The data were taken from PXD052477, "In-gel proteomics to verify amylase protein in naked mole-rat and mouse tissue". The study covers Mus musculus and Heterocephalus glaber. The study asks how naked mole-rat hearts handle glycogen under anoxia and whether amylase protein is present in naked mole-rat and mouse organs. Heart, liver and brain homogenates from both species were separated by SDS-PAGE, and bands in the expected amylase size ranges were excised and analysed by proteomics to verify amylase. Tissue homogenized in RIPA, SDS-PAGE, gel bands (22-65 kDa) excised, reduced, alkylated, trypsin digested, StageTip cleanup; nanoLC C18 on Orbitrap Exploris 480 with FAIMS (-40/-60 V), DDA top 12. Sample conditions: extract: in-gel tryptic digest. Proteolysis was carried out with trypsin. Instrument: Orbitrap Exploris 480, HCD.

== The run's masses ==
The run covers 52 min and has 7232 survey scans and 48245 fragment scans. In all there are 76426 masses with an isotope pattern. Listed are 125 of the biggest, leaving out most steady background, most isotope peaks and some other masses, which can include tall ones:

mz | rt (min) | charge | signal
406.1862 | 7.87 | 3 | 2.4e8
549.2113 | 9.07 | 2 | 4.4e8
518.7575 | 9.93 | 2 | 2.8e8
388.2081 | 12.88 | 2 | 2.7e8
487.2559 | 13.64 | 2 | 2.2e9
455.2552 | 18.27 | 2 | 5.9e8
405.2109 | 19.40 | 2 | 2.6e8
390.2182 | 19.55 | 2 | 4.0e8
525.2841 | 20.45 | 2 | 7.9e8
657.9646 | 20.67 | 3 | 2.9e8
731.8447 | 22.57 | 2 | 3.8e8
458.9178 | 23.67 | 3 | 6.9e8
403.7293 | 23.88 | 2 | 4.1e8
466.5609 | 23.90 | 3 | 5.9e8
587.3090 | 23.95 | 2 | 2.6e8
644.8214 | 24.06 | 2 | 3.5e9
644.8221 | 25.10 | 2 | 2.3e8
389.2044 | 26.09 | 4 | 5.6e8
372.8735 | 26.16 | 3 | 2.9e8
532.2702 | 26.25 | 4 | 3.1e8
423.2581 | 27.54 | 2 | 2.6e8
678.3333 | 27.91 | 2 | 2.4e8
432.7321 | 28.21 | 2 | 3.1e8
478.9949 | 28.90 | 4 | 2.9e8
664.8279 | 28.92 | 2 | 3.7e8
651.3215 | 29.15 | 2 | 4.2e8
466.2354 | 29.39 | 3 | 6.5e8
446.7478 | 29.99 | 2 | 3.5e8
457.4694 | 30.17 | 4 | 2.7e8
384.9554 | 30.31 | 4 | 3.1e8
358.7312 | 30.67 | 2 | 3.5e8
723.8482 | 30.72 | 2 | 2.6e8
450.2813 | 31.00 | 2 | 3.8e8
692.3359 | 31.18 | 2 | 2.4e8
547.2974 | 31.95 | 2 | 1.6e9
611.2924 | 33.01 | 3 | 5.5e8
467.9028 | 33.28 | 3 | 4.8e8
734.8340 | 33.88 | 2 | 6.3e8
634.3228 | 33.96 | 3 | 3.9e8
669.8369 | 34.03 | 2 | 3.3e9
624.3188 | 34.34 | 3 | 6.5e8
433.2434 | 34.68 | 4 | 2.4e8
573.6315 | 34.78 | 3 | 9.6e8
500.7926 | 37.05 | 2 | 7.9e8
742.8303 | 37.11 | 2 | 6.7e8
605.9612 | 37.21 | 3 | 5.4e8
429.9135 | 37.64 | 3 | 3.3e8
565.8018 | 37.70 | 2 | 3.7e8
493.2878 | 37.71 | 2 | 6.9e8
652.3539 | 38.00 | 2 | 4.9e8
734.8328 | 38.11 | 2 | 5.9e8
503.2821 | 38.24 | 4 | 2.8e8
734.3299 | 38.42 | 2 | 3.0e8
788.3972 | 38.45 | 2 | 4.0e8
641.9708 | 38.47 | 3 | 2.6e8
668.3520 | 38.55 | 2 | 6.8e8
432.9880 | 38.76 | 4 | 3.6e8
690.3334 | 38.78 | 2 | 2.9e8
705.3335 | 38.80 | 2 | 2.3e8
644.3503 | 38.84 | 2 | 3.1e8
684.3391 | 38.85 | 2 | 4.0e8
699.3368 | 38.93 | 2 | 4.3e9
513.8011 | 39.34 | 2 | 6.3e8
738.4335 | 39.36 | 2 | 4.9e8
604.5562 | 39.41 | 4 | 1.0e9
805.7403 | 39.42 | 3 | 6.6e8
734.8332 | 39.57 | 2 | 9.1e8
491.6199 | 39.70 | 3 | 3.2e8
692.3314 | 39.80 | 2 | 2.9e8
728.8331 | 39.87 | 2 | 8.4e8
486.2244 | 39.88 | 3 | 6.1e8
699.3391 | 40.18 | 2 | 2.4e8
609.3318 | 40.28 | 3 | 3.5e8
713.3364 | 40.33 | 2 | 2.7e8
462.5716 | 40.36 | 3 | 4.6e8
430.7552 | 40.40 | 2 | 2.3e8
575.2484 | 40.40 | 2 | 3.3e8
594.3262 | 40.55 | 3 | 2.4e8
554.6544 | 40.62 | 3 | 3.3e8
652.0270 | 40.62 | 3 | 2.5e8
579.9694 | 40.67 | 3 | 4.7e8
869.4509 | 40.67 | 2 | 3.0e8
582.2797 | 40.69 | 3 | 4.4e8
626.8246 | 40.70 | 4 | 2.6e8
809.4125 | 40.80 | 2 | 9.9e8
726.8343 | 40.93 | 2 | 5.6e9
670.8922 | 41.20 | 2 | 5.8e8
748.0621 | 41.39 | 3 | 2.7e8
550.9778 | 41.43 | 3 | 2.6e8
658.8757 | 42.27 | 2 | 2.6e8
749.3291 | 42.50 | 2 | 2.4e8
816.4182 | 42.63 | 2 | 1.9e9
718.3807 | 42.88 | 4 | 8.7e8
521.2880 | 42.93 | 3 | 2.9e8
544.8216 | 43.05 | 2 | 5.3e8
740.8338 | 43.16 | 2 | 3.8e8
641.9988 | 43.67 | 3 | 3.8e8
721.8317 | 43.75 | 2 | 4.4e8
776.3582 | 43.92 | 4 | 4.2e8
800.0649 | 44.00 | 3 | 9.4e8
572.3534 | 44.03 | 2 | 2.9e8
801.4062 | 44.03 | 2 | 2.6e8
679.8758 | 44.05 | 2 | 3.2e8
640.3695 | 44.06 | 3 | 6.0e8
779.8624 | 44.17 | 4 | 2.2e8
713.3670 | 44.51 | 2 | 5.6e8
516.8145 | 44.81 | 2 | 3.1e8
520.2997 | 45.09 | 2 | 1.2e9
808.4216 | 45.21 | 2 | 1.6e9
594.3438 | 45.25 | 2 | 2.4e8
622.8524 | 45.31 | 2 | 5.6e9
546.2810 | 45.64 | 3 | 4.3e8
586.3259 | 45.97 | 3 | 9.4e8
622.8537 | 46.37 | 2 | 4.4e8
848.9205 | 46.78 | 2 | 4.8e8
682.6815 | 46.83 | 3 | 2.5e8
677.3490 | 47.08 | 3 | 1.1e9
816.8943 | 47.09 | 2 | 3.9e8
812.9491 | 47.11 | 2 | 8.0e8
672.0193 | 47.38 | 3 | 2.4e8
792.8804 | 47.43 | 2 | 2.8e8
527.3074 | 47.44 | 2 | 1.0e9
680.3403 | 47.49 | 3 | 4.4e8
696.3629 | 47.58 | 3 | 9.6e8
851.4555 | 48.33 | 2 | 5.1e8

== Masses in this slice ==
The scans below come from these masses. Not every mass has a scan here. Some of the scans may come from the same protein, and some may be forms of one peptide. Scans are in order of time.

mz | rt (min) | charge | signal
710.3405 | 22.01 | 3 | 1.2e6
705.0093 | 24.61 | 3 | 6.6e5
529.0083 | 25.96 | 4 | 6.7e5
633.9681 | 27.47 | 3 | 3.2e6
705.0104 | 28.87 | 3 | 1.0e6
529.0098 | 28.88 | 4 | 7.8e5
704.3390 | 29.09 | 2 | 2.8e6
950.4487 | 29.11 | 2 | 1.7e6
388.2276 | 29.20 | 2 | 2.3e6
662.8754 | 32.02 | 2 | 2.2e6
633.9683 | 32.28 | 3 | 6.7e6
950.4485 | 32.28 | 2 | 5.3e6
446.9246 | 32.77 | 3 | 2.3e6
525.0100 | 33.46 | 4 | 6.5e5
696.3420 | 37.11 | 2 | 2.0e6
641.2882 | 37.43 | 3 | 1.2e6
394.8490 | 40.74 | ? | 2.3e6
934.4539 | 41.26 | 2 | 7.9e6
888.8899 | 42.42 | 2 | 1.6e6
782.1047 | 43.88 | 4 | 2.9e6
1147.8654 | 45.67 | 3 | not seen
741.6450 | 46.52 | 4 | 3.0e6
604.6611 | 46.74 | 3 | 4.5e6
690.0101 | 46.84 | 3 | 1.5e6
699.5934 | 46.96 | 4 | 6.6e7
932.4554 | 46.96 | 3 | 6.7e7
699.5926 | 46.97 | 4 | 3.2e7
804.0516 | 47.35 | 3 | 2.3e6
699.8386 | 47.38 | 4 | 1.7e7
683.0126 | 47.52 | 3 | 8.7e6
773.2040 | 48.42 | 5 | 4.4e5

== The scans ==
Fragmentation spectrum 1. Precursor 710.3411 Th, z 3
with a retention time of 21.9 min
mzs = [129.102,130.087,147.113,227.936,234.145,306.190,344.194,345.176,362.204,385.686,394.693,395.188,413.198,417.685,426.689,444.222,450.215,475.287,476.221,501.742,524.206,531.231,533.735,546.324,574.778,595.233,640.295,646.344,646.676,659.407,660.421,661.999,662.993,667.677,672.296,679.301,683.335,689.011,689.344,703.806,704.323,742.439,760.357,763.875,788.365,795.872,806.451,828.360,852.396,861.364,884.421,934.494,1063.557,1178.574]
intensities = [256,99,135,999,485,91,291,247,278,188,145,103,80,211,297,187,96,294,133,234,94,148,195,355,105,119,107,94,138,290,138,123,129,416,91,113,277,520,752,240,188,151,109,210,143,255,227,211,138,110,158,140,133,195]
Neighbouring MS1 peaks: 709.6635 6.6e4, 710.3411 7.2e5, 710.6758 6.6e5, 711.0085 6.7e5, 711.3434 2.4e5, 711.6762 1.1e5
Putative peptide: GRM[Dioxidation]SMKEVDEQM[Oxidation]LAIQSK
Chance of being right: 0.80
Close rivals: GRMSM[Dioxidation]KEVDEQM[Oxidation]LAIQSK (0.10)
Assigned peaks for the first candidate: 689.344 -> parent-CH4SO^3 13C, 689.011 -> parent-CH4SO^3, 234.145 -> y2, 546.324 -> y5, 426.689 -> b7^2, 475.287 -> y4, 344.194 -> y3-H2O, 659.407 -> y6, 362.204 -> y3, 129.102 -> y1-H2O, 345.176 -> y3-NH3, 806.451 -> y7, 417.685 -> b7-H2O^2, 1178.574 -> y10, 533.735 -> b9^2, 934.494 -> y8, 147.113 -> y1, 1063.557 -> y9, 476.221 -> b8^2, 595.233 -> b5, 130.087 -> y1-NH3

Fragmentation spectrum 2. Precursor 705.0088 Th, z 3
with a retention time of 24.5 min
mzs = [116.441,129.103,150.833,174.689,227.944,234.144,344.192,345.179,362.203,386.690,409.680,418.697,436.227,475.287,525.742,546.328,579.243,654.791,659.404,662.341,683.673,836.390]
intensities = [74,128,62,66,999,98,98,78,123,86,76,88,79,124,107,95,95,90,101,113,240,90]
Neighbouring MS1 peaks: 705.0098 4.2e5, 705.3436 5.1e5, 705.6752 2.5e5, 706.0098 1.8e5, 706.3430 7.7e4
Putative peptide: GRM[Oxidation]SMKEVDEQM[Oxidation]LAIQSK
Chance of being right: 0.70
Close rivals: GRMSM[Oxidation]KEVDEQM[Oxidation]LAIQSK (0.20)
Assigned peaks for the first candidate: 129.103 -> y1-H2O, 475.287 -> y4, 362.203 -> y3, 525.742 -> b9^2, 659.404 -> y6, 234.144 -> y2, 344.192 -> y3-H2O, 546.328 -> y5, 579.243 -> b5, 836.390 -> b7, 418.697 -> b7^2, 345.179 -> y3-NH3, 409.680 -> b7-H2O^2

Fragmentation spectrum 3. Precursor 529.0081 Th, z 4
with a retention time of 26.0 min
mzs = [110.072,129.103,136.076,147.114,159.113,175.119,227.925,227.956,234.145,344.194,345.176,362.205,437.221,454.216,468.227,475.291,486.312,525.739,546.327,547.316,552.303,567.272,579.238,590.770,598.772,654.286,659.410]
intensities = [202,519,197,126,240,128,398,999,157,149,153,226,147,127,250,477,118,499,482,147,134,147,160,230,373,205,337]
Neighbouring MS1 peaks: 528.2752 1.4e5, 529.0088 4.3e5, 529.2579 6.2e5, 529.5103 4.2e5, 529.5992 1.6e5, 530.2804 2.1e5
Putative peptide: GRM[Oxidation]SMKEVDEQM[Oxidation]LAIQSK
Chance of being right: 0.80
Close rivals: GRMSM[Oxidation]KEVDEQM[Oxidation]LAIQSK (0.15)
Assigned peaks for the first candidate: 129.103 -> y1-H2O, 525.739 -> b9^2, 546.327 -> y5, 475.291 -> y4, 659.410 -> y6, 468.227 -> b8^2, 362.205 -> y3, 654.286 -> b11^2, 579.238 -> b5, 234.145 -> y2, 345.176 -> y3-NH3, 344.194 -> y3-H2O, 147.114 -> y1

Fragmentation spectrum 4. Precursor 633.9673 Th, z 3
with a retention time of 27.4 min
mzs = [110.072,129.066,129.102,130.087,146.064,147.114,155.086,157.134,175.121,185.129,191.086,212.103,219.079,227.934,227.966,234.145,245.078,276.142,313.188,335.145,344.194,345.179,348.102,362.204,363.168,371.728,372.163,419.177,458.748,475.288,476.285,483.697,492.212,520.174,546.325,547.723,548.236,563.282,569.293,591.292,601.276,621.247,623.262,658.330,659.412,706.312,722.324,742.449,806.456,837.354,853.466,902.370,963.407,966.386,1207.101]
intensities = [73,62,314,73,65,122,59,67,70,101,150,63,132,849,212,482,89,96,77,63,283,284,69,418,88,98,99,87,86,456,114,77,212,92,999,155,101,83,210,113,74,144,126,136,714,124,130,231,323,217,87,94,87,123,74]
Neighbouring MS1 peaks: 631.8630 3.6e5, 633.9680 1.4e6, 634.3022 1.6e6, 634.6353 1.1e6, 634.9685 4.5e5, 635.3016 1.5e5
Putative peptide: MSM[Oxidation]KEVDEQM[Oxidation]LAIQSK
Chance of being right: 0.75
Close rivals: M[Oxidation]SMKEVDEQM[Oxidation]LAIQSK (0.25)
Assigned peaks for the first candidate: 546.325 -> y5, 659.412 -> y6, 234.145 -> y2, 475.288 -> y4, 362.204 -> y3, 806.456 -> y7, 129.102 -> y1-H2O, 345.179 -> y3-NH3, 344.194 -> y3-H2O, 742.449 -> y7-CH4SO, 837.354 -> b7, 492.212 -> int SM[Oxidation]KE, 547.723 -> b9^2, 191.086 -> a2, 621.247 -> b10^2, 219.079 -> b2, 722.324 -> b6, 623.262 -> b5, 966.386 -> b8, 147.114 -> y1, 185.129 -> int LA, 520.174 -> int DEQM[Oxidation], 245.078 -> int DE, 363.168 -> int SM[Oxidation]K, 419.177 -> b7^2, 458.748 -> y8-H2O^2, 483.697 -> b8^2, 313.188 -> int AIQ, 130.087 -> y1-NH3, 348.102 -> b3-H2O, 157.134 -> int LA-CO

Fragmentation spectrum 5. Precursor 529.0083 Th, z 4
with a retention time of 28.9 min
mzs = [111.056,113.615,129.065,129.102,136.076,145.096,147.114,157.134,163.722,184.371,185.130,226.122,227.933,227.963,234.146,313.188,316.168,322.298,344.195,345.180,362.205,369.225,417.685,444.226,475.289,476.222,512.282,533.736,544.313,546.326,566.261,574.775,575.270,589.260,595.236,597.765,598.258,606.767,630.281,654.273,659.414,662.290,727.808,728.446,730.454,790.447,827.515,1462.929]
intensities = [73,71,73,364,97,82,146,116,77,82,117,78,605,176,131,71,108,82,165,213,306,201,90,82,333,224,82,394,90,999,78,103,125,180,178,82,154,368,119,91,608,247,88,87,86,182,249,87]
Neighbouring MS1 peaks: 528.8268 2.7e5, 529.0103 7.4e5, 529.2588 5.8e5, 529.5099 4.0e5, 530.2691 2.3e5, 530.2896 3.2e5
Putative peptide: GRM[Oxidation]SM[Oxidation]KEVDEQMLAIQSK
Chance of being right: 0.99
Assigned peaks: 546.326 -> y5, 659.414 -> y6, 533.736 -> b9^2, 129.102 -> y1-H2O, 475.289 -> y4, 362.205 -> y3, 662.290 -> b11^2, 476.222 -> b8^2, 345.180 -> y3-NH3, 790.447 -> y7, 589.260 -> b10-H2O^2, 595.236 -> b5, 344.195 -> y3-H2O, 598.258 -> b10^2, 147.114 -> y1, 234.146 -> y2, 185.130 -> int LA, 157.134 -> int LA-CO, 316.168 -> int MLA, 417.685 -> b7-H2O^2, 727.808 -> b12^2, 444.226 -> int QMLA, 313.188 -> int AIQ

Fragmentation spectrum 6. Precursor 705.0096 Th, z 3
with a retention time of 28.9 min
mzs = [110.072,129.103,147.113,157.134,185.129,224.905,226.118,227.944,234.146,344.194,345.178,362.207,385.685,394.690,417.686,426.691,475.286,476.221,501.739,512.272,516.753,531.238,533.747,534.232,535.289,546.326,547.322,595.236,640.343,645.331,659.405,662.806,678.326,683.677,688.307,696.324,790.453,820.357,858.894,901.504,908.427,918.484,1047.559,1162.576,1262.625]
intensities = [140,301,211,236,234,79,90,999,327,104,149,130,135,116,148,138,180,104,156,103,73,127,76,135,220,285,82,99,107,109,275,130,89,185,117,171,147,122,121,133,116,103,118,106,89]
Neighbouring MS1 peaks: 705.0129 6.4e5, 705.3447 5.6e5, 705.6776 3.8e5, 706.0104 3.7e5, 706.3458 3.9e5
The same neutral mass as scan 5, in a different charge state and at about the same time. Recurring here: scan 5's b9^2, y1, y2, y3, y4, y5, y6 and y7.
Putative peptide: GRM[Oxidation]SM[Oxidation]KEVDEQMLAIQSK
Chance of being right: 0.99
Assigned peaks: 234.146 -> y2, 129.103 -> y1-H2O, 546.326 -> y5, 659.405 -> y6, 147.113 -> y1, 683.677 -> parent-CH4SO^3, 475.286 -> y4, 345.178 -> y3-NH3, 417.686 -> b7-H2O^2, 790.453 -> y7, 426.691 -> b7^2, 362.207 -> y3, 531.238 -> b5-CH4SO, 1047.559 -> y9, 1162.576 -> y10, 344.194 -> y3-H2O, 476.221 -> b8^2, 595.236 -> b5, 533.747 -> b9^2

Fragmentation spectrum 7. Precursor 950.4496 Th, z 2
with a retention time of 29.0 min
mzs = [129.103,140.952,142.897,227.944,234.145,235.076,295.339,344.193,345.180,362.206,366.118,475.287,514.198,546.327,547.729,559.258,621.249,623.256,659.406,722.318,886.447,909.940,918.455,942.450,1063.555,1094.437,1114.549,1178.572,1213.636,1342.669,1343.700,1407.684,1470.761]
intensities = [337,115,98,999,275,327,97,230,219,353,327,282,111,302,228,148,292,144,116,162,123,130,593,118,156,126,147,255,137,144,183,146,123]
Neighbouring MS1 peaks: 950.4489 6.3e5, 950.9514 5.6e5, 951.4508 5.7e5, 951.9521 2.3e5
Relative to scan 5, this peptide measures about 213.12 Da lighter. Shared peaks include scan 5's y2, y3, y4, y5 and y6. Moved by the same mass, divided by the ion's charge: scan 5's b12^2 to 621.249 (b10^2 here).
Putative peptide: M[Oxidation]SMKEVDEQM[Oxidation]LAIQSK
Chance of being right: 0.90
Close rivals: MSM[Oxidation]KEVDEQM[Oxidation]LAIQSK (0.10)
Assigned peaks for the first candidate: 918.455 -> parent-CH4SO^2, 362.206 -> y3, 129.103 -> y1-H2O, 235.076 -> b2, 366.118 -> b3, 546.327 -> y5, 621.249 -> b10^2, 475.287 -> y4, 234.145 -> y2, 1178.572 -> y10, 344.193 -> y3-H2O, 547.729 -> b9^2, 345.180 -> y3-NH3, 722.318 -> b6, 1063.555 -> y9, 559.258 -> b5-CH4SO, 623.256 -> b5, 1094.437 -> b9, 659.406 -> y6

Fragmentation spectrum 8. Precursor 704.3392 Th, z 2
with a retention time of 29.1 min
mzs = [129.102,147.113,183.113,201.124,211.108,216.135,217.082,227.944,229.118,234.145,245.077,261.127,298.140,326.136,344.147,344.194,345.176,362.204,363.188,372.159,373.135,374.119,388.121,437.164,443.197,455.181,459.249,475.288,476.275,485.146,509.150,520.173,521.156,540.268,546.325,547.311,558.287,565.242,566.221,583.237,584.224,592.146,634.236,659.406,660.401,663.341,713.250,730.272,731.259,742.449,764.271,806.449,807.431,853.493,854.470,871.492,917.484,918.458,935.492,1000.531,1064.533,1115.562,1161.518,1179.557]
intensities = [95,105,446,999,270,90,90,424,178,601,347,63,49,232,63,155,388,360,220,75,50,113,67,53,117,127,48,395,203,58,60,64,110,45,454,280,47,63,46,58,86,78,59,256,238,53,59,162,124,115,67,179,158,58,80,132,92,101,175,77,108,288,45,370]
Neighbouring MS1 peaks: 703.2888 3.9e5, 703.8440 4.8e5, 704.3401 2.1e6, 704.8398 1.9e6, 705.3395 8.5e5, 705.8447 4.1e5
Putative peptide: EVDEQM[Oxidation]LAIQ[Deamidated]SK
Chance of being right: 0.45
Close rivals: EVDEQ[Deamidated]M[Oxidation]LAIQSK (0.20)
Assigned peaks for the first candidate: 201.124 -> a2, 234.145 -> y2, 345.176 -> y3-H2O, 1179.557 -> y10, 245.077 -> int DE, 1115.562 -> y10-CH4SO, 547.311 -> y5, 211.108 -> b2-H2O, 660.401 -> y6, 326.136 -> b3-H2O, 363.188 -> y3, 476.275 -> y4, 229.118 -> b2, 935.492 -> y8, 730.272 -> b6-H2O, 807.431 -> y7, 871.492 -> y8-CH4SO, 455.181 -> b4-H2O, 731.259 -> b6-NH3, 1064.533 -> y9, 147.113 -> y1, 918.458 -> y8-NH3, 129.102 -> y1-H2O, 917.484 -> y8-H2O, 216.135 -> y2-H2O, 217.082 -> int Q[Deamidated]S, 584.224 -> b5-NH3, 1000.531 -> y9-CH4SO, 520.173 -> int DEQM[Oxidation], 261.127 -> int M[Oxidation]L, 344.147 -> b3, 583.237 -> b5-H2O, 373.135 -> int DEQ, 459.249 -> y4-NH3

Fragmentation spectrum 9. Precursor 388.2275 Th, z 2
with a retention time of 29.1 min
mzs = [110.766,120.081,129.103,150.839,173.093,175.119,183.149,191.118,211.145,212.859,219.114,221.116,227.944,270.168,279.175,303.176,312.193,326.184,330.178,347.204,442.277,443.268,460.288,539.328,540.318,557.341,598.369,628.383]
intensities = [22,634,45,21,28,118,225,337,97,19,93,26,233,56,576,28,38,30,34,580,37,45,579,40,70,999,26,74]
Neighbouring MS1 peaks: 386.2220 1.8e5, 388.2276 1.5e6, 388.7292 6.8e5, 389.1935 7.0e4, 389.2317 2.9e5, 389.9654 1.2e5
Putative peptide: FAPLTAR
Chance of being right: 0.99
Assigned peaks: 557.341 -> y5, 120.081 -> imm(F), 347.204 -> y3, 460.288 -> y4, 279.175 -> y5^2, 191.118 -> a2, 183.149 -> int PL-CO, 175.119 -> y1, 211.145 -> int PL, 219.114 -> b2, 628.383 -> y6, 540.318 -> y5-NH3, 270.168 -> y5-H2O^2, 539.328 -> y5-H2O, 312.193 -> int PLT, 442.277 -> y4-H2O, 330.178 -> y3-NH3, 173.093 -> int TA

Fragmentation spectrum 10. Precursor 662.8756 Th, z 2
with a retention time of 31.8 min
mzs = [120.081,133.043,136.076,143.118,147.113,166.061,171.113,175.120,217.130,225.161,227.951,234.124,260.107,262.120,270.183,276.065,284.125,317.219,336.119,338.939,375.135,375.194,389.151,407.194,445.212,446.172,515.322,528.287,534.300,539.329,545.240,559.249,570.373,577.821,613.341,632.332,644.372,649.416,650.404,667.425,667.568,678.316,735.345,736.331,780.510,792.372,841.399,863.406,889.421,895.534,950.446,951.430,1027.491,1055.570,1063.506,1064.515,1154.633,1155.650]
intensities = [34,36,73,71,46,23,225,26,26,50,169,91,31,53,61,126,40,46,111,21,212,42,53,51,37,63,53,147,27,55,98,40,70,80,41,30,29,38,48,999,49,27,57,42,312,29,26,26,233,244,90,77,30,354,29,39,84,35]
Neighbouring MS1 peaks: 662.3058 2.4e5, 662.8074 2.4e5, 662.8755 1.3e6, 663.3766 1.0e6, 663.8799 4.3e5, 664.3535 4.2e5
Putative peptide: VAVC[Carbamidomethyl]DIPPRGLK
Chance of being right: 0.99
Assigned peaks: 667.425 -> y6, 1055.570 -> y9, 780.510 -> y7, 895.534 -> y8, 171.113 -> b2, 375.135 -> int VC[Carbamidomethyl]D, 528.287 -> y9^2, 276.065 -> int C[Carbamidomethyl]D, 545.240 -> b5, 1154.633 -> y10, 577.821 -> y10^2, 143.118 -> a2, 570.373 -> y5, 446.172 -> int AVC[Carbamidomethyl]D, 270.183 -> b3, 389.151 -> int C[Carbamidomethyl]DI, 650.404 -> y6-NH3, 147.113 -> y1, 317.219 -> y3, 613.341 -> y11^2, 133.043 -> imm(C(cam)), 260.107 -> int VC[Carbamidomethyl]

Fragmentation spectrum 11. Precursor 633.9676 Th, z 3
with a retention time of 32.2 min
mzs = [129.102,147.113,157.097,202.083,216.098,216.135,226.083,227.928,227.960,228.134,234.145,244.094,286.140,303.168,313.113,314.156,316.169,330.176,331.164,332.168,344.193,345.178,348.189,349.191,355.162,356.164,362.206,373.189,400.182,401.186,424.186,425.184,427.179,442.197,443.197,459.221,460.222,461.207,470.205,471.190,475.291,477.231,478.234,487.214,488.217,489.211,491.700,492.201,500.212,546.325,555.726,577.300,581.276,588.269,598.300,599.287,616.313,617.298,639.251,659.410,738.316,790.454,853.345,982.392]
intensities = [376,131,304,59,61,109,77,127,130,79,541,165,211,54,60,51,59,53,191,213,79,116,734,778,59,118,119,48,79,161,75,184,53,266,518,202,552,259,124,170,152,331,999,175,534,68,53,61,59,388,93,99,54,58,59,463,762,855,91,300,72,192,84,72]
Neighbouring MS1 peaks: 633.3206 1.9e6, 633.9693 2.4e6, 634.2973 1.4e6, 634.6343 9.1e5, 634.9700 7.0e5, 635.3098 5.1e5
Same neutral mass as scan 7, at another charge, but 3 min later. A modification may sit on another residue here, which would move the fragments between the two sites. Recurring here: that scan's y2, y3, y4, y5 and y6.
Putative peptide: M[Oxidation]SM[Oxidation]KEVDEQMLAIQSK
Chance of being right: 0.99
Assigned peaks: 234.145 -> y2, 546.325 -> y5, 129.102 -> y1-H2O, 659.410 -> y6, 790.454 -> y7, 475.291 -> y4, 147.113 -> y1, 362.206 -> y3, 345.178 -> y3-NH3, 216.135 -> y2-H2O, 555.726 -> b9^2, 639.251 -> b5, 853.345 -> b7, 344.193 -> y3-H2O, 982.392 -> b8, 738.316 -> b6, 492.201 -> b4-H2O, 491.700 -> b8^2, 427.179 -> b7^2

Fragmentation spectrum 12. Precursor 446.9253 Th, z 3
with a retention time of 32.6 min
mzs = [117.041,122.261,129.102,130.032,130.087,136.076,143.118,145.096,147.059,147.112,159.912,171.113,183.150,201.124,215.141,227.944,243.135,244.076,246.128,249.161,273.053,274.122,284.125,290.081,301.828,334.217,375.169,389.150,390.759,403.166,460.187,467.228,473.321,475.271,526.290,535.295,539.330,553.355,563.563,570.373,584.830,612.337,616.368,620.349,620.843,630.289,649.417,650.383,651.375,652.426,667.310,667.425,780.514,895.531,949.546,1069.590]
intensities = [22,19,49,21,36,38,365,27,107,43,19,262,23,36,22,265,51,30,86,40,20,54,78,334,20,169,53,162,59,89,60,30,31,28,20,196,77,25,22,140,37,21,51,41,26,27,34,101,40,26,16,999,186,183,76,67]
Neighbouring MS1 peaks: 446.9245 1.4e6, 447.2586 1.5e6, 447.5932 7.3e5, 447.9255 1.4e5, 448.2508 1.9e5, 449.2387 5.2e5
Relative to scan 10, the neutral mass is about 14.02 Da heavier. Shared peaks include that scan's b2, y1, y5, y6, y7 and y8. Moved by the same mass, divided by the ion's charge: that scan's y9 to 1069.590, y9^2 to 535.295, y10^2 to 584.830, y11^2 to 620.349.
Putative peptide: VAVC[Propionamide]DIPPRGLK
Chance of being right: 0.90
Assigned peaks: 667.425 -> y6, 143.118 -> a2, 290.081 -> int C[Propionamide]D, 171.113 -> b2, 535.295 -> y9^2, 780.514 -> y7, 895.531 -> y8, 334.217 -> y6^2, 389.150 -> int VC[Propionamide]D, 570.373 -> y5, 403.166 -> int C[Propionamide]DI, 246.128 -> int VC[Propionamide]-CO, 1069.590 -> y9, 460.187 -> int AVC[Propionamide]D, 390.759 -> y7^2, 274.122 -> int VC[Propionamide], 129.102 -> y1-H2O, 147.112 -> y1, 620.349 -> y11^2, 584.830 -> y10^2, 130.087 -> y1-NH3, 473.321 -> y4, 526.290 -> y9-H2O^2

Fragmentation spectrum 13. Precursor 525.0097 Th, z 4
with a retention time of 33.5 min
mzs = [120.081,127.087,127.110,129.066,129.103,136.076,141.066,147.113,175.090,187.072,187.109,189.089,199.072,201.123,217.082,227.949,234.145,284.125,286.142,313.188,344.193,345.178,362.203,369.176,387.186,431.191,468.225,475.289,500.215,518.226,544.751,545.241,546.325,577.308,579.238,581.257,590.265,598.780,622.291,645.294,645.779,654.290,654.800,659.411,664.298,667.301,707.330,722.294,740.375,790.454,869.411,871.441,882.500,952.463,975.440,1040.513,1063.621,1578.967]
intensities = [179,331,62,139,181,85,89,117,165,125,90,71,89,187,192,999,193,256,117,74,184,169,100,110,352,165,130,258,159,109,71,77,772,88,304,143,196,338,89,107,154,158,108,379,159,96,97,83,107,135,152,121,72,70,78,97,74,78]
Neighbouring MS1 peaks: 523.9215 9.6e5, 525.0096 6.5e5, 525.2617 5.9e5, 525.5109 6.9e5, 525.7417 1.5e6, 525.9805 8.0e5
Relative to scan 5, this peptide measures about 15.99 Da lighter. Shared peaks include scan 5's y1, y2, y3, y4, y5, y6 and y7. Moved by the same mass, divided by the ion's charge: scan 5's b5 to 579.238, b8^2 to 468.225, b10^2 to 590.265, b11^2 to 654.290.
Putative peptide: GRM[Oxidation]SMKEVDEQMLAIQSK
Chance of being right: 0.55
Close rivals: GRMSM[Oxidation]KEVDEQMLAIQSK (0.45)
Assigned peaks for the first candidate: 546.325 -> y5, 659.411 -> y6, 579.238 -> b5, 475.289 -> y4, 590.265 -> b10^2, 234.145 -> y2, 344.193 -> y3-H2O, 129.103 -> y1-H2O, 345.178 -> y3-NH3, 654.290 -> b11^2, 645.779 -> b11-NH3^2, 581.257 -> b10-H2O^2, 790.454 -> y7, 468.225 -> b8^2, 871.441 -> b8-CH4SO, 147.113 -> y1, 645.294 -> b11-H2O^2, 362.203 -> y3, 707.330 -> b6, 313.188 -> int AIQ

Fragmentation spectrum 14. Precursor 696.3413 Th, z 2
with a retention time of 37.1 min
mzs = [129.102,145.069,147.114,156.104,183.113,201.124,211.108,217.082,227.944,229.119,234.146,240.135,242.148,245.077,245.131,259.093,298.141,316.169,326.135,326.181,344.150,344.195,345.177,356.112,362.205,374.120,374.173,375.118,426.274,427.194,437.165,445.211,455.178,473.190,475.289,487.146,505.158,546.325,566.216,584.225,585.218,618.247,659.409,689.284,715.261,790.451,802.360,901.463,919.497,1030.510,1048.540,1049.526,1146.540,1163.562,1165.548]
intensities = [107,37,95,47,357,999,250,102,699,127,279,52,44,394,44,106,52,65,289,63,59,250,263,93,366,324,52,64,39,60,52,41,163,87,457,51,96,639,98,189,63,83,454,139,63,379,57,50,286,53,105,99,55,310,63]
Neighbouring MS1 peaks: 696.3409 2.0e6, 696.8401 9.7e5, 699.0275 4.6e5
Compared with scan 11, the neutral mass is about 508.21 Da lighter. Recurring here: that scan's y1, y2, y3, y4, y5, y6 and y7.
Putative peptide: EVDEQ[Deamidated]MLAIQSK
Chance of being right: 0.99
Assigned peaks: 201.124 -> a2, 546.325 -> y5, 475.289 -> y4, 659.409 -> y6, 245.077 -> int DE, 790.451 -> y7, 362.205 -> y3, 374.120 -> int DEQ[Deamidated], 1163.562 -> y10, 326.135 -> b3-H2O, 919.497 -> y8, 234.146 -> y2, 345.177 -> y3-NH3, 344.195 -> y3-H2O, 211.108 -> b2-H2O, 584.225 -> b5-H2O, 455.178 -> b4-H2O, 229.119 -> b2, 129.102 -> y1-H2O, 259.093 -> int EQ[Deamidated], 1048.540 -> y9, 217.082 -> int DE-CO, 505.158 -> int DEQ[Deamidated]M, 147.114 -> y1, 356.112 -> int DEQ[Deamidated]-H2O, 473.190 -> b4, 316.169 -> int MLA, 715.261 -> b6-H2O, 344.150 -> b3, 1146.540 -> y10-NH3, 374.173 -> int Q[Deamidated]ML, 245.131 -> int ML, 445.211 -> int Q[Deamidated]MLA, 426.274 -> int LAIQ

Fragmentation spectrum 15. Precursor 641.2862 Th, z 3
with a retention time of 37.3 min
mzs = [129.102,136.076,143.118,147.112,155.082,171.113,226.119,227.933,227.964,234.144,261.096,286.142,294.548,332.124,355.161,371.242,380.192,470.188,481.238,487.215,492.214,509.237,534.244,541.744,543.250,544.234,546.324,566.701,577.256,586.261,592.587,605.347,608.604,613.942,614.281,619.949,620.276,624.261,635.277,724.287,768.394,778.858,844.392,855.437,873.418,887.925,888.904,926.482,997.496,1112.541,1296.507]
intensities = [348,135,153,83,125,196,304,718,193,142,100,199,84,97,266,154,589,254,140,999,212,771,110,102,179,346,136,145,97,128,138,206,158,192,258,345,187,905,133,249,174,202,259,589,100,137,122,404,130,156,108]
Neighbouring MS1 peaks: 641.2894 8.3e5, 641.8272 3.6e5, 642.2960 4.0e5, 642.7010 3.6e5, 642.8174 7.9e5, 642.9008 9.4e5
Putative peptide: M[Oxidation]SMKEVDEQMLAIQSK with a calcium ion in place of two protons (+37.947 Da); the site is not settled
Chance of being right: 0.20
Close rivals: MSM[Oxidation]KEVDEQMLAIQSK with a calcium ion in place of two protons (+37.947 Da) (unlocalised) (0.15)
Assigned peaks for the first candidate: 129.102 -> y1-H2O, 619.949 -> parent-CH4SO^3, 844.392 -> y14^2, 724.287 -> b12^2, 778.858 -> y13^2, 543.250 -> y9^2, 566.701 -> b9^2, 234.144 -> y2, 546.324 -> y5, 635.277 -> parent-H2O^3, 534.244 -> y9-H2O^2, 147.112 -> y1

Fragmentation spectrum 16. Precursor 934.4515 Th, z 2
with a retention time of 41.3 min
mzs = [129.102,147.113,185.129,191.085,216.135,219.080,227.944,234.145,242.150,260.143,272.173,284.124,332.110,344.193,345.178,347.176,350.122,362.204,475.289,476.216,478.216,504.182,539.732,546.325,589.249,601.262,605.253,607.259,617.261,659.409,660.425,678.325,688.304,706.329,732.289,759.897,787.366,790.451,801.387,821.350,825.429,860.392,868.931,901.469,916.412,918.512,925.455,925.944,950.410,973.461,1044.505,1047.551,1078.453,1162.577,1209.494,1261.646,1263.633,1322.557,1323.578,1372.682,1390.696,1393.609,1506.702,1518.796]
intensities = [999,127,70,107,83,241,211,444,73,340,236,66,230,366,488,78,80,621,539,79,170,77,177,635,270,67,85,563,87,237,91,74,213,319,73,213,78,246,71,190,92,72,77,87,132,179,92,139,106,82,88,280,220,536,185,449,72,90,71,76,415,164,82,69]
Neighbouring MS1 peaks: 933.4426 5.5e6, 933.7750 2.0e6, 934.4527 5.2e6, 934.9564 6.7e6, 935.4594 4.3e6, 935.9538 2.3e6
Relative to scan 11, the neutral mass is about 31.99 Da lighter. The peaks in common include scan 11's y1, y2, y3, y4, y5, y6 and y7. Shifted by that mass, divided by the ion's charge: scan 11's b5 to 607.259, b6 to 706.329, b7 to 821.350, b9^2 to 539.732.
Putative peptide: MSMKEVDEQMLAIQSK
Chance of being right: 0.99
Assigned peaks: 129.102 -> y1-H2O, 546.325 -> y5, 362.204 -> y3, 607.259 -> b5, 475.289 -> y4, 1162.577 -> y10, 345.178 -> y3-NH3, 1261.646 -> y11, 234.145 -> y2, 1390.696 -> y12, 344.193 -> y3-H2O, 260.143 -> int MK, 706.329 -> b6, 1047.551 -> y9, 589.249 -> b5-H2O, 790.451 -> y7, 219.080 -> b2, 659.409 -> y6, 332.110 -> b3-H2O, 1078.453 -> b9, 759.897 -> y13^2, 821.350 -> b7, 1209.494 -> b10, 918.512 -> y8, 539.732 -> b9^2, 478.216 -> b4, 1393.609 -> b12, 925.944 -> parent-NH3^2, 147.113 -> y1, 191.085 -> a2, 925.455 -> parent-H2O^2, 605.253 -> b10^2, 216.135 -> y2-H2O, 1506.702 -> b13, 350.122 -> b3, 476.216 -> int SMKE, 347.176 -> int SMK, 868.931 -> y15^2, 1372.682 -> y12-H2O, 242.150 -> int IQ, 185.129 -> int LA, 1518.796 -> y13

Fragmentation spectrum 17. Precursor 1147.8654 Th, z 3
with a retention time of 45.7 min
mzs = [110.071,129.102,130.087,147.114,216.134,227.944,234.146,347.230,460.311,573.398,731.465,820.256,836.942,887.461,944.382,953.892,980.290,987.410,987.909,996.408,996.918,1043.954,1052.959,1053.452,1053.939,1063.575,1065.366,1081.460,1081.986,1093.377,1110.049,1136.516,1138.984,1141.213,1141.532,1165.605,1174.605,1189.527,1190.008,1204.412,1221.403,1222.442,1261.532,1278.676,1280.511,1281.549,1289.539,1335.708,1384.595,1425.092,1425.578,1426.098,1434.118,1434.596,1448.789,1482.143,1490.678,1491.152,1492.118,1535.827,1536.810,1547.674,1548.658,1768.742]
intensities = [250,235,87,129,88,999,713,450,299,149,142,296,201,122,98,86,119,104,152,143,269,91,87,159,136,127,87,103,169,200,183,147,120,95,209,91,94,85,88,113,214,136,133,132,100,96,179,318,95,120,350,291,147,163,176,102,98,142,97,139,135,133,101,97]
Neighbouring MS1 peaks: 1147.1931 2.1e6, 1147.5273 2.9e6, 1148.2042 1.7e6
Putative peptide: E[Methyl]C[Carbamidomethyl]ENC[Carbamidomethyl]DC[Carbamidomethyl]LQGFQLTHSLGGGTGSGMGTLLISK
Chance of being right: 0.15
Close rivals: EC[Carbamidomethyl]E[Methyl]NC[Carbamidomethyl]DC[Carbamidomethyl]LQGFQLTHSLGGGTGSGMGTLLISK (0.10); EC[Carbamidomethyl]ENC[Carbamidomethyl]D[Methyl]C[Carbamidomethyl]LQGFQLTHSLGGGTGSGMGTLLISK (0.10)
Assigned peaks for the first candidate: 234.146 -> y2, 347.230 -> y3, 1335.708 -> y15, 460.311 -> y4, 1426.098 -> b27-H2O^2, 110.071 -> imm(H), 129.102 -> y1-H2O, 836.942 -> y18^2, 1448.789 -> y16, 573.398 -> y5, 731.465 -> y7, 1535.827 -> y17, 1053.939 -> b17^2, 1278.676 -> y14, 147.114 -> y1, 1063.575 -> y11, 887.461 -> y19^2, 1281.549 -> b24-H2O^2, 1165.605 -> y24-NH3^2, 216.134 -> y2-H2O, 1190.008 -> b21^2, 130.087 -> y1-NH3, 953.892 -> b15^2

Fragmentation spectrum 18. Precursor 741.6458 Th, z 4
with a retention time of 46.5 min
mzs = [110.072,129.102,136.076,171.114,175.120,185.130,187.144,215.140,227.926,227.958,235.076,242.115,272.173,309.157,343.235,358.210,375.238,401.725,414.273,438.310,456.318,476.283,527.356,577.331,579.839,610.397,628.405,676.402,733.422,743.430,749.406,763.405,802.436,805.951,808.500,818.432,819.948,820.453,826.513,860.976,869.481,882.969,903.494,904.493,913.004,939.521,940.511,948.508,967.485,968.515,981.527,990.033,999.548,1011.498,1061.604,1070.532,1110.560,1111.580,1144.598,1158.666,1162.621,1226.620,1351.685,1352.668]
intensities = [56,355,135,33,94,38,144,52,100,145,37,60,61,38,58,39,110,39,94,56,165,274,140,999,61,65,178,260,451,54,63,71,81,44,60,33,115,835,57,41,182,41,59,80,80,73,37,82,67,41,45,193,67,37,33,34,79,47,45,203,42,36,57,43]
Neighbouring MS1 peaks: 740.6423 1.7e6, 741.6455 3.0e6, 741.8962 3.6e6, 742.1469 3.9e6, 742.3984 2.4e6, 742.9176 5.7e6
Putative peptide: TLKLATPTYGDLNHLVSATM[Oxidation]SGVTTSLR
Chance of being right: 0.99
Assigned peaks: 577.331 -> y5, 820.453 -> y8, 733.422 -> y7, 476.283 -> y4, 676.402 -> y6, 990.033 -> b19-H2O^2, 869.481 -> b16^2, 628.405 -> b6, 456.318 -> b4, 187.144 -> a2, 527.356 -> b5, 136.076 -> imm(Y), 819.948 -> b15^2, 375.238 -> y3, 414.273 -> int KLAT, 175.120 -> y1, 948.508 -> b18^2, 802.436 -> y8-H2O, 904.493 -> b17-NH3^2, 913.004 -> b17^2, 939.521 -> b18-H2O^2, 763.405 -> b14^2, 967.485 -> y9, 610.397 -> b6-H2O, 808.500 -> b8-H2O, 903.494 -> y9-CH4SO, 343.235 -> b3, 826.513 -> b8, 110.072 -> imm(H), 438.310 -> b4-H2O, 215.140 -> b2, 1144.598 -> b22^2, 860.976 -> b16-NH3^2, 401.725 -> y8-H2O^2, 358.210 -> y3-NH3, 185.130 -> int LA, 235.076 -> int M[Oxidation]S, 1226.620 -> y12

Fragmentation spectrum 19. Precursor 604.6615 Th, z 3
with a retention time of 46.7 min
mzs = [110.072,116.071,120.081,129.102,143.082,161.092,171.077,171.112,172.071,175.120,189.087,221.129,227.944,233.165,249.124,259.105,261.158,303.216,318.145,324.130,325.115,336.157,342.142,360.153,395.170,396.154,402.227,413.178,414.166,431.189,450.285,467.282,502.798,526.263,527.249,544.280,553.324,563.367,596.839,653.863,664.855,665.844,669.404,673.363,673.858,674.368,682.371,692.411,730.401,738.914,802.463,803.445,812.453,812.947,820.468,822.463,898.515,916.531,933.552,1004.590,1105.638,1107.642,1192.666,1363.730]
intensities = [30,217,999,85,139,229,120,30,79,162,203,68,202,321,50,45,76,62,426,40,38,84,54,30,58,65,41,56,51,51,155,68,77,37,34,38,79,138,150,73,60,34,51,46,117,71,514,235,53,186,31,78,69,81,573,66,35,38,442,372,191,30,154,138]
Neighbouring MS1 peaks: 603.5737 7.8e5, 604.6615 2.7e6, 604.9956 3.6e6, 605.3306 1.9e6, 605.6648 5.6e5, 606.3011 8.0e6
Putative peptide: STFIGNSTAIQELFKR
Chance of being right: 0.99
Assigned peaks: 120.081 -> imm(F), 820.468 -> y6, 682.371 -> y12^2, 933.552 -> y7, 318.145 -> b3-H2O, 1004.590 -> y8, 233.165 -> int FI-CO, 692.411 -> y5, 161.092 -> a2, 189.087 -> b2, 1105.638 -> y9, 738.914 -> y13^2, 175.120 -> y1, 450.285 -> y3, 1192.666 -> y10, 596.839 -> y10^2, 1363.730 -> y12, 563.367 -> y4, 171.077 -> b2-H2O, 673.858 -> y12-NH3^2, 336.157 -> b3, 812.947 -> y14^2 13C, 172.071 -> int GN, 553.324 -> y9^2, 803.445 -> y6-NH3, 502.798 -> y8^2, 261.158 -> int FI, 653.863 -> y11^2, 812.453 -> y14^2, 467.282 -> y7^2, 221.129 -> int TF-CO, 303.216 -> y2, 730.401 -> y13-NH3^2, 249.124 -> int TF, 673.363 -> y12-H2O^2, 259.105 -> int GNS, 402.227 -> y6-NH3^2, 916.531 -> y7-NH3, 802.463 -> y6-H2O, 360.153 -> int GNST, 171.112 -> int IG

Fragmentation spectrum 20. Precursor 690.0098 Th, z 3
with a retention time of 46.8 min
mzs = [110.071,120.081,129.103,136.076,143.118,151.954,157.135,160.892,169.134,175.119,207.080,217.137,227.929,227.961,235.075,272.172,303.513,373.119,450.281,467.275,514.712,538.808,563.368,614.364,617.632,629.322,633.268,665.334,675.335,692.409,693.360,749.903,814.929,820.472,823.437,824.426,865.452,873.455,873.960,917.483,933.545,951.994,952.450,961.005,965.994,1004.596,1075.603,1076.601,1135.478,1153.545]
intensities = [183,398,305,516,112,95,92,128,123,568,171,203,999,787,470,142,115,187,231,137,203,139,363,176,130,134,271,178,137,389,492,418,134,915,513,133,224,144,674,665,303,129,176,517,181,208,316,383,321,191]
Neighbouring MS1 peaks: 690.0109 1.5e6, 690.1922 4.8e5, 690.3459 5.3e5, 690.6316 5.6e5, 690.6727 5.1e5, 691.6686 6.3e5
Putative peptide: no confident match

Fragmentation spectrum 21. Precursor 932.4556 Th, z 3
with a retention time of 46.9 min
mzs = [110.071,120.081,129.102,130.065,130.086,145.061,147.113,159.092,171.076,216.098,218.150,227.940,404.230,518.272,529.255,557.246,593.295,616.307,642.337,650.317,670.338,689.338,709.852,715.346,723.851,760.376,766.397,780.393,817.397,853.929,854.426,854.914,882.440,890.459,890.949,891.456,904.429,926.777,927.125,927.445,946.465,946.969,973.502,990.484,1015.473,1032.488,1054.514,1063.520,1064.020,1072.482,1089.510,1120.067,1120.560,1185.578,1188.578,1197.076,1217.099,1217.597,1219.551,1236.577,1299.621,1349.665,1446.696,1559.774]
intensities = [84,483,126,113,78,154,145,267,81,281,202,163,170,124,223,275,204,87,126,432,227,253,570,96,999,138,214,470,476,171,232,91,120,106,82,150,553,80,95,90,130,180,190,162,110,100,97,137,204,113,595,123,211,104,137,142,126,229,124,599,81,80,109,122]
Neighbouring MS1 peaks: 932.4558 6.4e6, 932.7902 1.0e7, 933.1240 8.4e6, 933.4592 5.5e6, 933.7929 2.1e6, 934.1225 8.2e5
Putative peptide: SGAFGHLFRPDNFIFGQSGAGNNWAK
Chance of being right: 0.99
Assigned peaks: 723.851 -> b13^2, 1236.577 -> y12, 1089.510 -> y11, 904.429 -> y9, 120.081 -> imm(F), 817.397 -> b8, 780.393 -> b14^2, 650.317 -> b12^2, 216.098 -> b3, 557.246 -> b6, 159.092 -> imm(W), 689.338 -> y6, 854.426 -> b15^2 13C, 1217.597 -> y22^2 13C, 670.338 -> b7, 529.255 -> a6, 1120.560 -> y20^2 13C, 1064.020 -> y19^2 13C, 593.295 -> b11^2, 218.150 -> y2, 973.502 -> b9, 946.969 -> b17^2 13C, 853.929 -> b15^2, 404.230 -> y3, 145.061 -> b2, 147.113 -> y1, 760.376 -> y7, 1188.578 -> y21^2, 1063.520 -> y19^2, 946.465 -> b17^2, 642.337 -> a7, 1217.099 -> y22^2, 129.102 -> y1-H2O, 1219.551 -> y12-NH3, 518.272 -> y4, 1120.067 -> y20^2, 1559.774 -> b14, 882.440 -> b16^2, 1072.482 -> y11-NH3, 1446.696 -> b13, 1185.578 -> b11, 1032.488 -> y10, 1054.514 -> y19-H2O^2, 110.071 -> imm(H), 1299.621 -> b12, 926.777 -> parent-NH3^3, 1349.665 -> y13, 130.086 -> y1-NH3

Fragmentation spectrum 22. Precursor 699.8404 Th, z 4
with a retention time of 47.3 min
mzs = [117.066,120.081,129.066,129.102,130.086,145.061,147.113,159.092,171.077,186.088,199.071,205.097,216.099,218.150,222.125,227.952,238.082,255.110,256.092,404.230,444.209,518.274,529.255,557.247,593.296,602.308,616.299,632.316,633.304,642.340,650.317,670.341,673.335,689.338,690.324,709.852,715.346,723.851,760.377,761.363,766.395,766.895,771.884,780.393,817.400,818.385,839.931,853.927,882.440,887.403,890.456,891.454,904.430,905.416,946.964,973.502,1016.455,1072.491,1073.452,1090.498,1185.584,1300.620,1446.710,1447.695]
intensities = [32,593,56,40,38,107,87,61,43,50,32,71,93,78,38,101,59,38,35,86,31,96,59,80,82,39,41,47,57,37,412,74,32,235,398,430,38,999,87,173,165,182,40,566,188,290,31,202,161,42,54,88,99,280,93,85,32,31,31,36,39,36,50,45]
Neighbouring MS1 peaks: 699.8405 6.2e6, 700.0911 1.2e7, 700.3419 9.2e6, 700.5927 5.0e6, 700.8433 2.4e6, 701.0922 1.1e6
Compared with scan 21, the neutral mass is about 0.99 Da heavier. Shared peaks include scan 21's b13^2, b14^2, b15^2, b16^2, y1, y2, y3 and y4. Shifted by that mass: that scan's y6 to 690.324, y7 to 761.363, y9 to 905.416, y11 to 1090.498.
Putative peptide: SGAFGHLFRPDNFIFGQSGAGN[Deamidated]NWAK
Chance of being right: 0.80
Close rivals: SGAFGHLFRPDNFIFGQ[Deamidated]SGAGNNWAK (0.05); SGAFGHLFRPDNFIFGQSGAGNN[Deamidated]WAK (0.05)
Assigned peaks for the first candidate: 723.851 -> b13^2, 120.081 -> imm(F), 780.393 -> b14^2, 650.317 -> b12^2, 690.324 -> y6, 818.385 -> y8, 905.416 -> y9, 853.927 -> b15^2, 817.400 -> b8, 761.363 -> y7, 882.440 -> b16^2, 145.061 -> b2, 518.274 -> y4, 216.099 -> b3, 147.113 -> y1, 404.230 -> y3, 973.502 -> b9, 593.296 -> b11^2, 557.247 -> b6, 218.150 -> y2, 205.097 -> int FG, 159.092 -> imm(W), 529.255 -> a6, 633.304 -> y5, 129.066 -> int GA, 186.088 -> int GQ, 887.403 -> y9-H2O, 129.102 -> y1-H2O, 771.884 -> b14-NH3^2, 1185.584 -> b11, 130.086 -> y1-NH3, 1090.498 -> y11, 117.066 -> a2, 1016.455 -> y10-NH3, 1072.491 -> y11-H2O, 444.209 -> y9-H2O^2

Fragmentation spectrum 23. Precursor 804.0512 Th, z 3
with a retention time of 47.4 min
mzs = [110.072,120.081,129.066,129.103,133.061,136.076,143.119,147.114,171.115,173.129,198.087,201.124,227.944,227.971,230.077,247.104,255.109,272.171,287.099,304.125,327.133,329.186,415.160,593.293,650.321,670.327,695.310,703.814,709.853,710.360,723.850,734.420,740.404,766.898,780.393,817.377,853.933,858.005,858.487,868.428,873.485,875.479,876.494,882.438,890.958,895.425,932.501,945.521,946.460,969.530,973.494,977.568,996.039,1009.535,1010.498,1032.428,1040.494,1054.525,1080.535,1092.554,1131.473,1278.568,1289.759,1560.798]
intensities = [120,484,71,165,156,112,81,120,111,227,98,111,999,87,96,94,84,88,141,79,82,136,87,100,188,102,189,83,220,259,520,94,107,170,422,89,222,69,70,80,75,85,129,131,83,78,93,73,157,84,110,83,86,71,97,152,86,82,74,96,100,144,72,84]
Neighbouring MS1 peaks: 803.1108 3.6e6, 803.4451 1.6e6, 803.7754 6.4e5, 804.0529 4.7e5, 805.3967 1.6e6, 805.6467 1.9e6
Compared with scan 21, this peptide measures about 385.21 Da lighter. Recurring here: that scan's b9, b11^2, b12^2, b13^2, b14^2, b15^2, b16^2 and b17^2. Moved by the same mass: scan 21's y4 to 133.061 (y1 here), y6 to 304.125 (y3 here).
Putative peptide: SGAFGHLFRPDNFIFGQSGAGNN
Chance of being right: 0.99
Assigned peaks: 723.850 -> b13^2, 120.081 -> imm(F), 780.393 -> b14^2, 853.933 -> b15^2, 650.321 -> b12^2, 946.460 -> b17^2, 133.061 -> y1, 287.099 -> y3-NH3, 882.438 -> b16^2, 110.072 -> imm(H), 973.494 -> b9, 670.327 -> b7, 593.293 -> b11^2, 198.087 -> b3-H2O, 230.077 -> y2-NH3, 247.104 -> y2, 415.160 -> y5-NH3, 327.133 -> int PDN, 304.125 -> y3

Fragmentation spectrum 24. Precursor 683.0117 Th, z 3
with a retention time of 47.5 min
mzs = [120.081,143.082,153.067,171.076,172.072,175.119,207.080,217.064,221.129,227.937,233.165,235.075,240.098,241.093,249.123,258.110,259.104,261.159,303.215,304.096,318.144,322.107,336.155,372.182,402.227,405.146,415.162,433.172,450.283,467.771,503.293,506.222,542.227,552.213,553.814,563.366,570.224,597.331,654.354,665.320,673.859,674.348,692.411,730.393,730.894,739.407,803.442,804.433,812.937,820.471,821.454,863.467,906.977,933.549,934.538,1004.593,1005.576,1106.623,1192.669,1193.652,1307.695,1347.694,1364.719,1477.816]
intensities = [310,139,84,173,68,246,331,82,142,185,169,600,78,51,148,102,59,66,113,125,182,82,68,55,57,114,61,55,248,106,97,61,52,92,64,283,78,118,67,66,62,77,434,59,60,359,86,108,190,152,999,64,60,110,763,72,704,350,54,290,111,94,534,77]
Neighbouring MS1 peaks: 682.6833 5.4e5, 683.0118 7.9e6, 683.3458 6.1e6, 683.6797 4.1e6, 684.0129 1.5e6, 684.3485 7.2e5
Against scan 19, the neutral mass is about 235.05 Da heavier. Recurring here: that scan's y1, y2, y3, y4 and y5.
Putative peptide: M[Oxidation]SSTFIGNSTAIQ[Deamidated]ELFKR
Chance of being right: 0.98
Assigned peaks: 821.454 -> y6, 934.538 -> y7, 1005.576 -> y8, 235.075 -> b2, 1364.719 -> y12, 692.411 -> y5, 739.407 -> y13^2, 1106.623 -> y9, 207.080 -> a2, 120.081 -> imm(F), 1193.652 -> y10, 563.366 -> y4, 450.283 -> y3, 175.119 -> y1, 812.937 -> y14^2, 318.144 -> int STF-H2O, 171.076 -> b2-CH4SO, 233.165 -> int FI-CO, 249.123 -> int TF, 221.129 -> int TF-CO, 304.096 -> b3-H2O, 597.331 -> y10^2, 405.146 -> b4-H2O, 303.215 -> y2, 1307.695 -> y11, 804.433 -> y6-NH3, 467.771 -> y7^2, 258.110 -> b3-CH4SO, 503.293 -> y8^2, 1347.694 -> y12-NH3, 552.213 -> b5-H2O, 803.442 -> y6-H2O, 217.064 -> b2-H2O, 322.107 -> b3, 570.224 -> b5, 674.348 -> y12-NH3^2, 1477.816 -> y13, 172.072 -> int GN, 336.155 -> int STF, 654.354 -> y11^2, 261.159 -> int FI, 553.814 -> y9^2, 863.467 -> y15^2, 673.859 -> y12-H2O^2, 506.222 -> b5-CH4SO, 730.894 -> y13-NH3^2, 906.977 -> y16^2, 259.104 -> int GNS, 730.393 -> y13-H2O^2, 402.227 -> y6-H2O^2, 542.227 -> a5, 241.093 -> int GNS-H2O

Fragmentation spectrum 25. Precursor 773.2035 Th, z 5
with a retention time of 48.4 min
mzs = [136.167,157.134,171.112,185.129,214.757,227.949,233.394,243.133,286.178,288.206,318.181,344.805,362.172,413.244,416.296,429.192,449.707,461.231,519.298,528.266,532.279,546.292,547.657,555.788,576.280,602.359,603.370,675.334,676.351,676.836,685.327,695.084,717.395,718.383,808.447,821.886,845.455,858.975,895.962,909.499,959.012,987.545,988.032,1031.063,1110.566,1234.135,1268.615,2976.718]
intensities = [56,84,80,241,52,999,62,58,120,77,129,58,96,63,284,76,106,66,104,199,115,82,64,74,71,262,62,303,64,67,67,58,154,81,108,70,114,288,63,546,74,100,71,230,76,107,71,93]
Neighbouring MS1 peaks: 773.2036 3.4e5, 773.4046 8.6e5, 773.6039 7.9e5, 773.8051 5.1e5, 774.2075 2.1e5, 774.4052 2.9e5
Putative peptide: LATPTYGDLNHLVSATM[Oxidation]SGVTTSLRFPGQLN[Deamidated]ADLRK
Chance of being right: 0.90
Assigned peaks: 909.499 -> y16^2, 858.975 -> y15^2, 416.296 -> y3, 602.359 -> y5, 185.129 -> b2, 1031.063 -> y19^2, 717.395 -> y6, 286.178 -> b3, 808.447 -> y14^2, 1234.135 -> y23^2, 987.545 -> y18^2, 362.172 -> int PTY, 157.134 -> a2

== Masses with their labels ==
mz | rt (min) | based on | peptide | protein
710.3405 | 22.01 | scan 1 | GRM[Dioxidation]SMKEVDEQM[Oxidation]LAIQSK (site uncertain) | Tubb3
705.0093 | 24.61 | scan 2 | GRM[Oxidation]SMKEVDEQM[Oxidation]LAIQSK (site uncertain) | Tubb3
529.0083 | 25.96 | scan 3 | GRM[Oxidation]SMKEVDEQM[Oxidation]LAIQSK (site uncertain) | Tubb3
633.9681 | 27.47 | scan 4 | MSM[Oxidation]KEVDEQM[Oxidation]LAIQSK (site uncertain) | Tubb3
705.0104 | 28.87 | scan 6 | GRM[Oxidation]SM[Oxidation]KEVDEQMLAIQSK | Tubb3
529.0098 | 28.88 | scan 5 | GRM[Oxidation]SM[Oxidation]KEVDEQMLAIQSK | Tubb3
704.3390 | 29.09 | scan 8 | EVDEQM[Oxidation]LAIQ[Deamidated]SK (only a guess) | Tubb3, if the peptide is right
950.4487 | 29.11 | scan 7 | M[Oxidation]SMKEVDEQM[Oxidation]LAIQSK (site uncertain) | Tubb3
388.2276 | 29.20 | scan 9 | FAPLTAR | Tubb3 (or a close relative)
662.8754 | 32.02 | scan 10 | VAVC[Carbamidomethyl]DIPPRGLK | Tubb3 (or a close relative)
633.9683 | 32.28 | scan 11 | M[Oxidation]SM[Oxidation]KEVDEQMLAIQSK | Tubb3
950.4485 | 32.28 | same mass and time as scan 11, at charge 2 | M[Oxidation]SM[Oxidation]KEVDEQMLAIQSK | Tubb3
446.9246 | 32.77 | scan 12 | VAVC[Propionamide]DIPPRGLK | Tubb3 (or a close relative)
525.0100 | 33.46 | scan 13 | GRM[Oxidation]SMKEVDEQMLAIQSK (site uncertain) | Tubb3
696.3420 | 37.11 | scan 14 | EVDEQ[Deamidated]MLAIQSK | Tubb3
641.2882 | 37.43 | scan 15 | M[Oxidation]SMKEVDEQMLAIQSK with a calcium ion in place of two protons (+37.947 Da); the site is not settled (only a guess) | Tubb3, if the peptide is right
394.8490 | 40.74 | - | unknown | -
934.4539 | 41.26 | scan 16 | MSMKEVDEQMLAIQSK | Tubb3
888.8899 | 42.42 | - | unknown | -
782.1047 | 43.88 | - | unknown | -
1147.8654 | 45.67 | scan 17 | E[Methyl]C[Carbamidomethyl]ENC[Carbamidomethyl]DC[Carbamidomethyl]LQGFQLTHSLGGGTGSGMGTLLISK (only a guess) | Tubb3, if the peptide is right
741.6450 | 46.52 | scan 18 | TLKLATPTYGDLNHLVSATM[Oxidation]SGVTTSLR | Tubb3
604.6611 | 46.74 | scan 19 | STFIGNSTAIQELFKR | Tubb3 (or a close relative)
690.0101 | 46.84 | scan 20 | unknown | -
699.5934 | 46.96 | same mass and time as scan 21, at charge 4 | SGAFGHLFRPDNFIFGQSGAGNNWAK | Tubb3
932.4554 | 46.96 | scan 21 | SGAFGHLFRPDNFIFGQSGAGNNWAK | Tubb3
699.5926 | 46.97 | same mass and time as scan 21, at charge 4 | SGAFGHLFRPDNFIFGQSGAGNNWAK | Tubb3
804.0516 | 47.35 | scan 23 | SGAFGHLFRPDNFIFGQSGAGNN | Tubb3
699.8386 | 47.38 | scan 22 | SGAFGHLFRPDNFIFGQSGAGN[Deamidated]NWAK (site uncertain) | Tubb3
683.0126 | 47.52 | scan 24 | M[Oxidation]SSTFIGNSTAIQ[Deamidated]ELFKR | Tubb3
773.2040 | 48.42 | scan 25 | LATPTYGDLNHLVSATM[Oxidation]SGVTTSLRFPGQLN[Deamidated]ADLRK | Tubb3

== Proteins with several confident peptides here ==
- Scans 1, 2, 3, 4, 5, 6, 7, 9, 10, 11, 12, 13, 14, 16, 18, 19, 21, 22, 23, 24 and 25: 11 peptides of Tubulin beta-3 chain (Tubb3, Q9ERD7, Mus musculus). These scans cover residues 78-103, 214-252, 270-276, 319-336 and 351-380 of its 450 residues. 3 of the peptides could also come from a close relative. Scans 8, 15 and 17 may belong here too.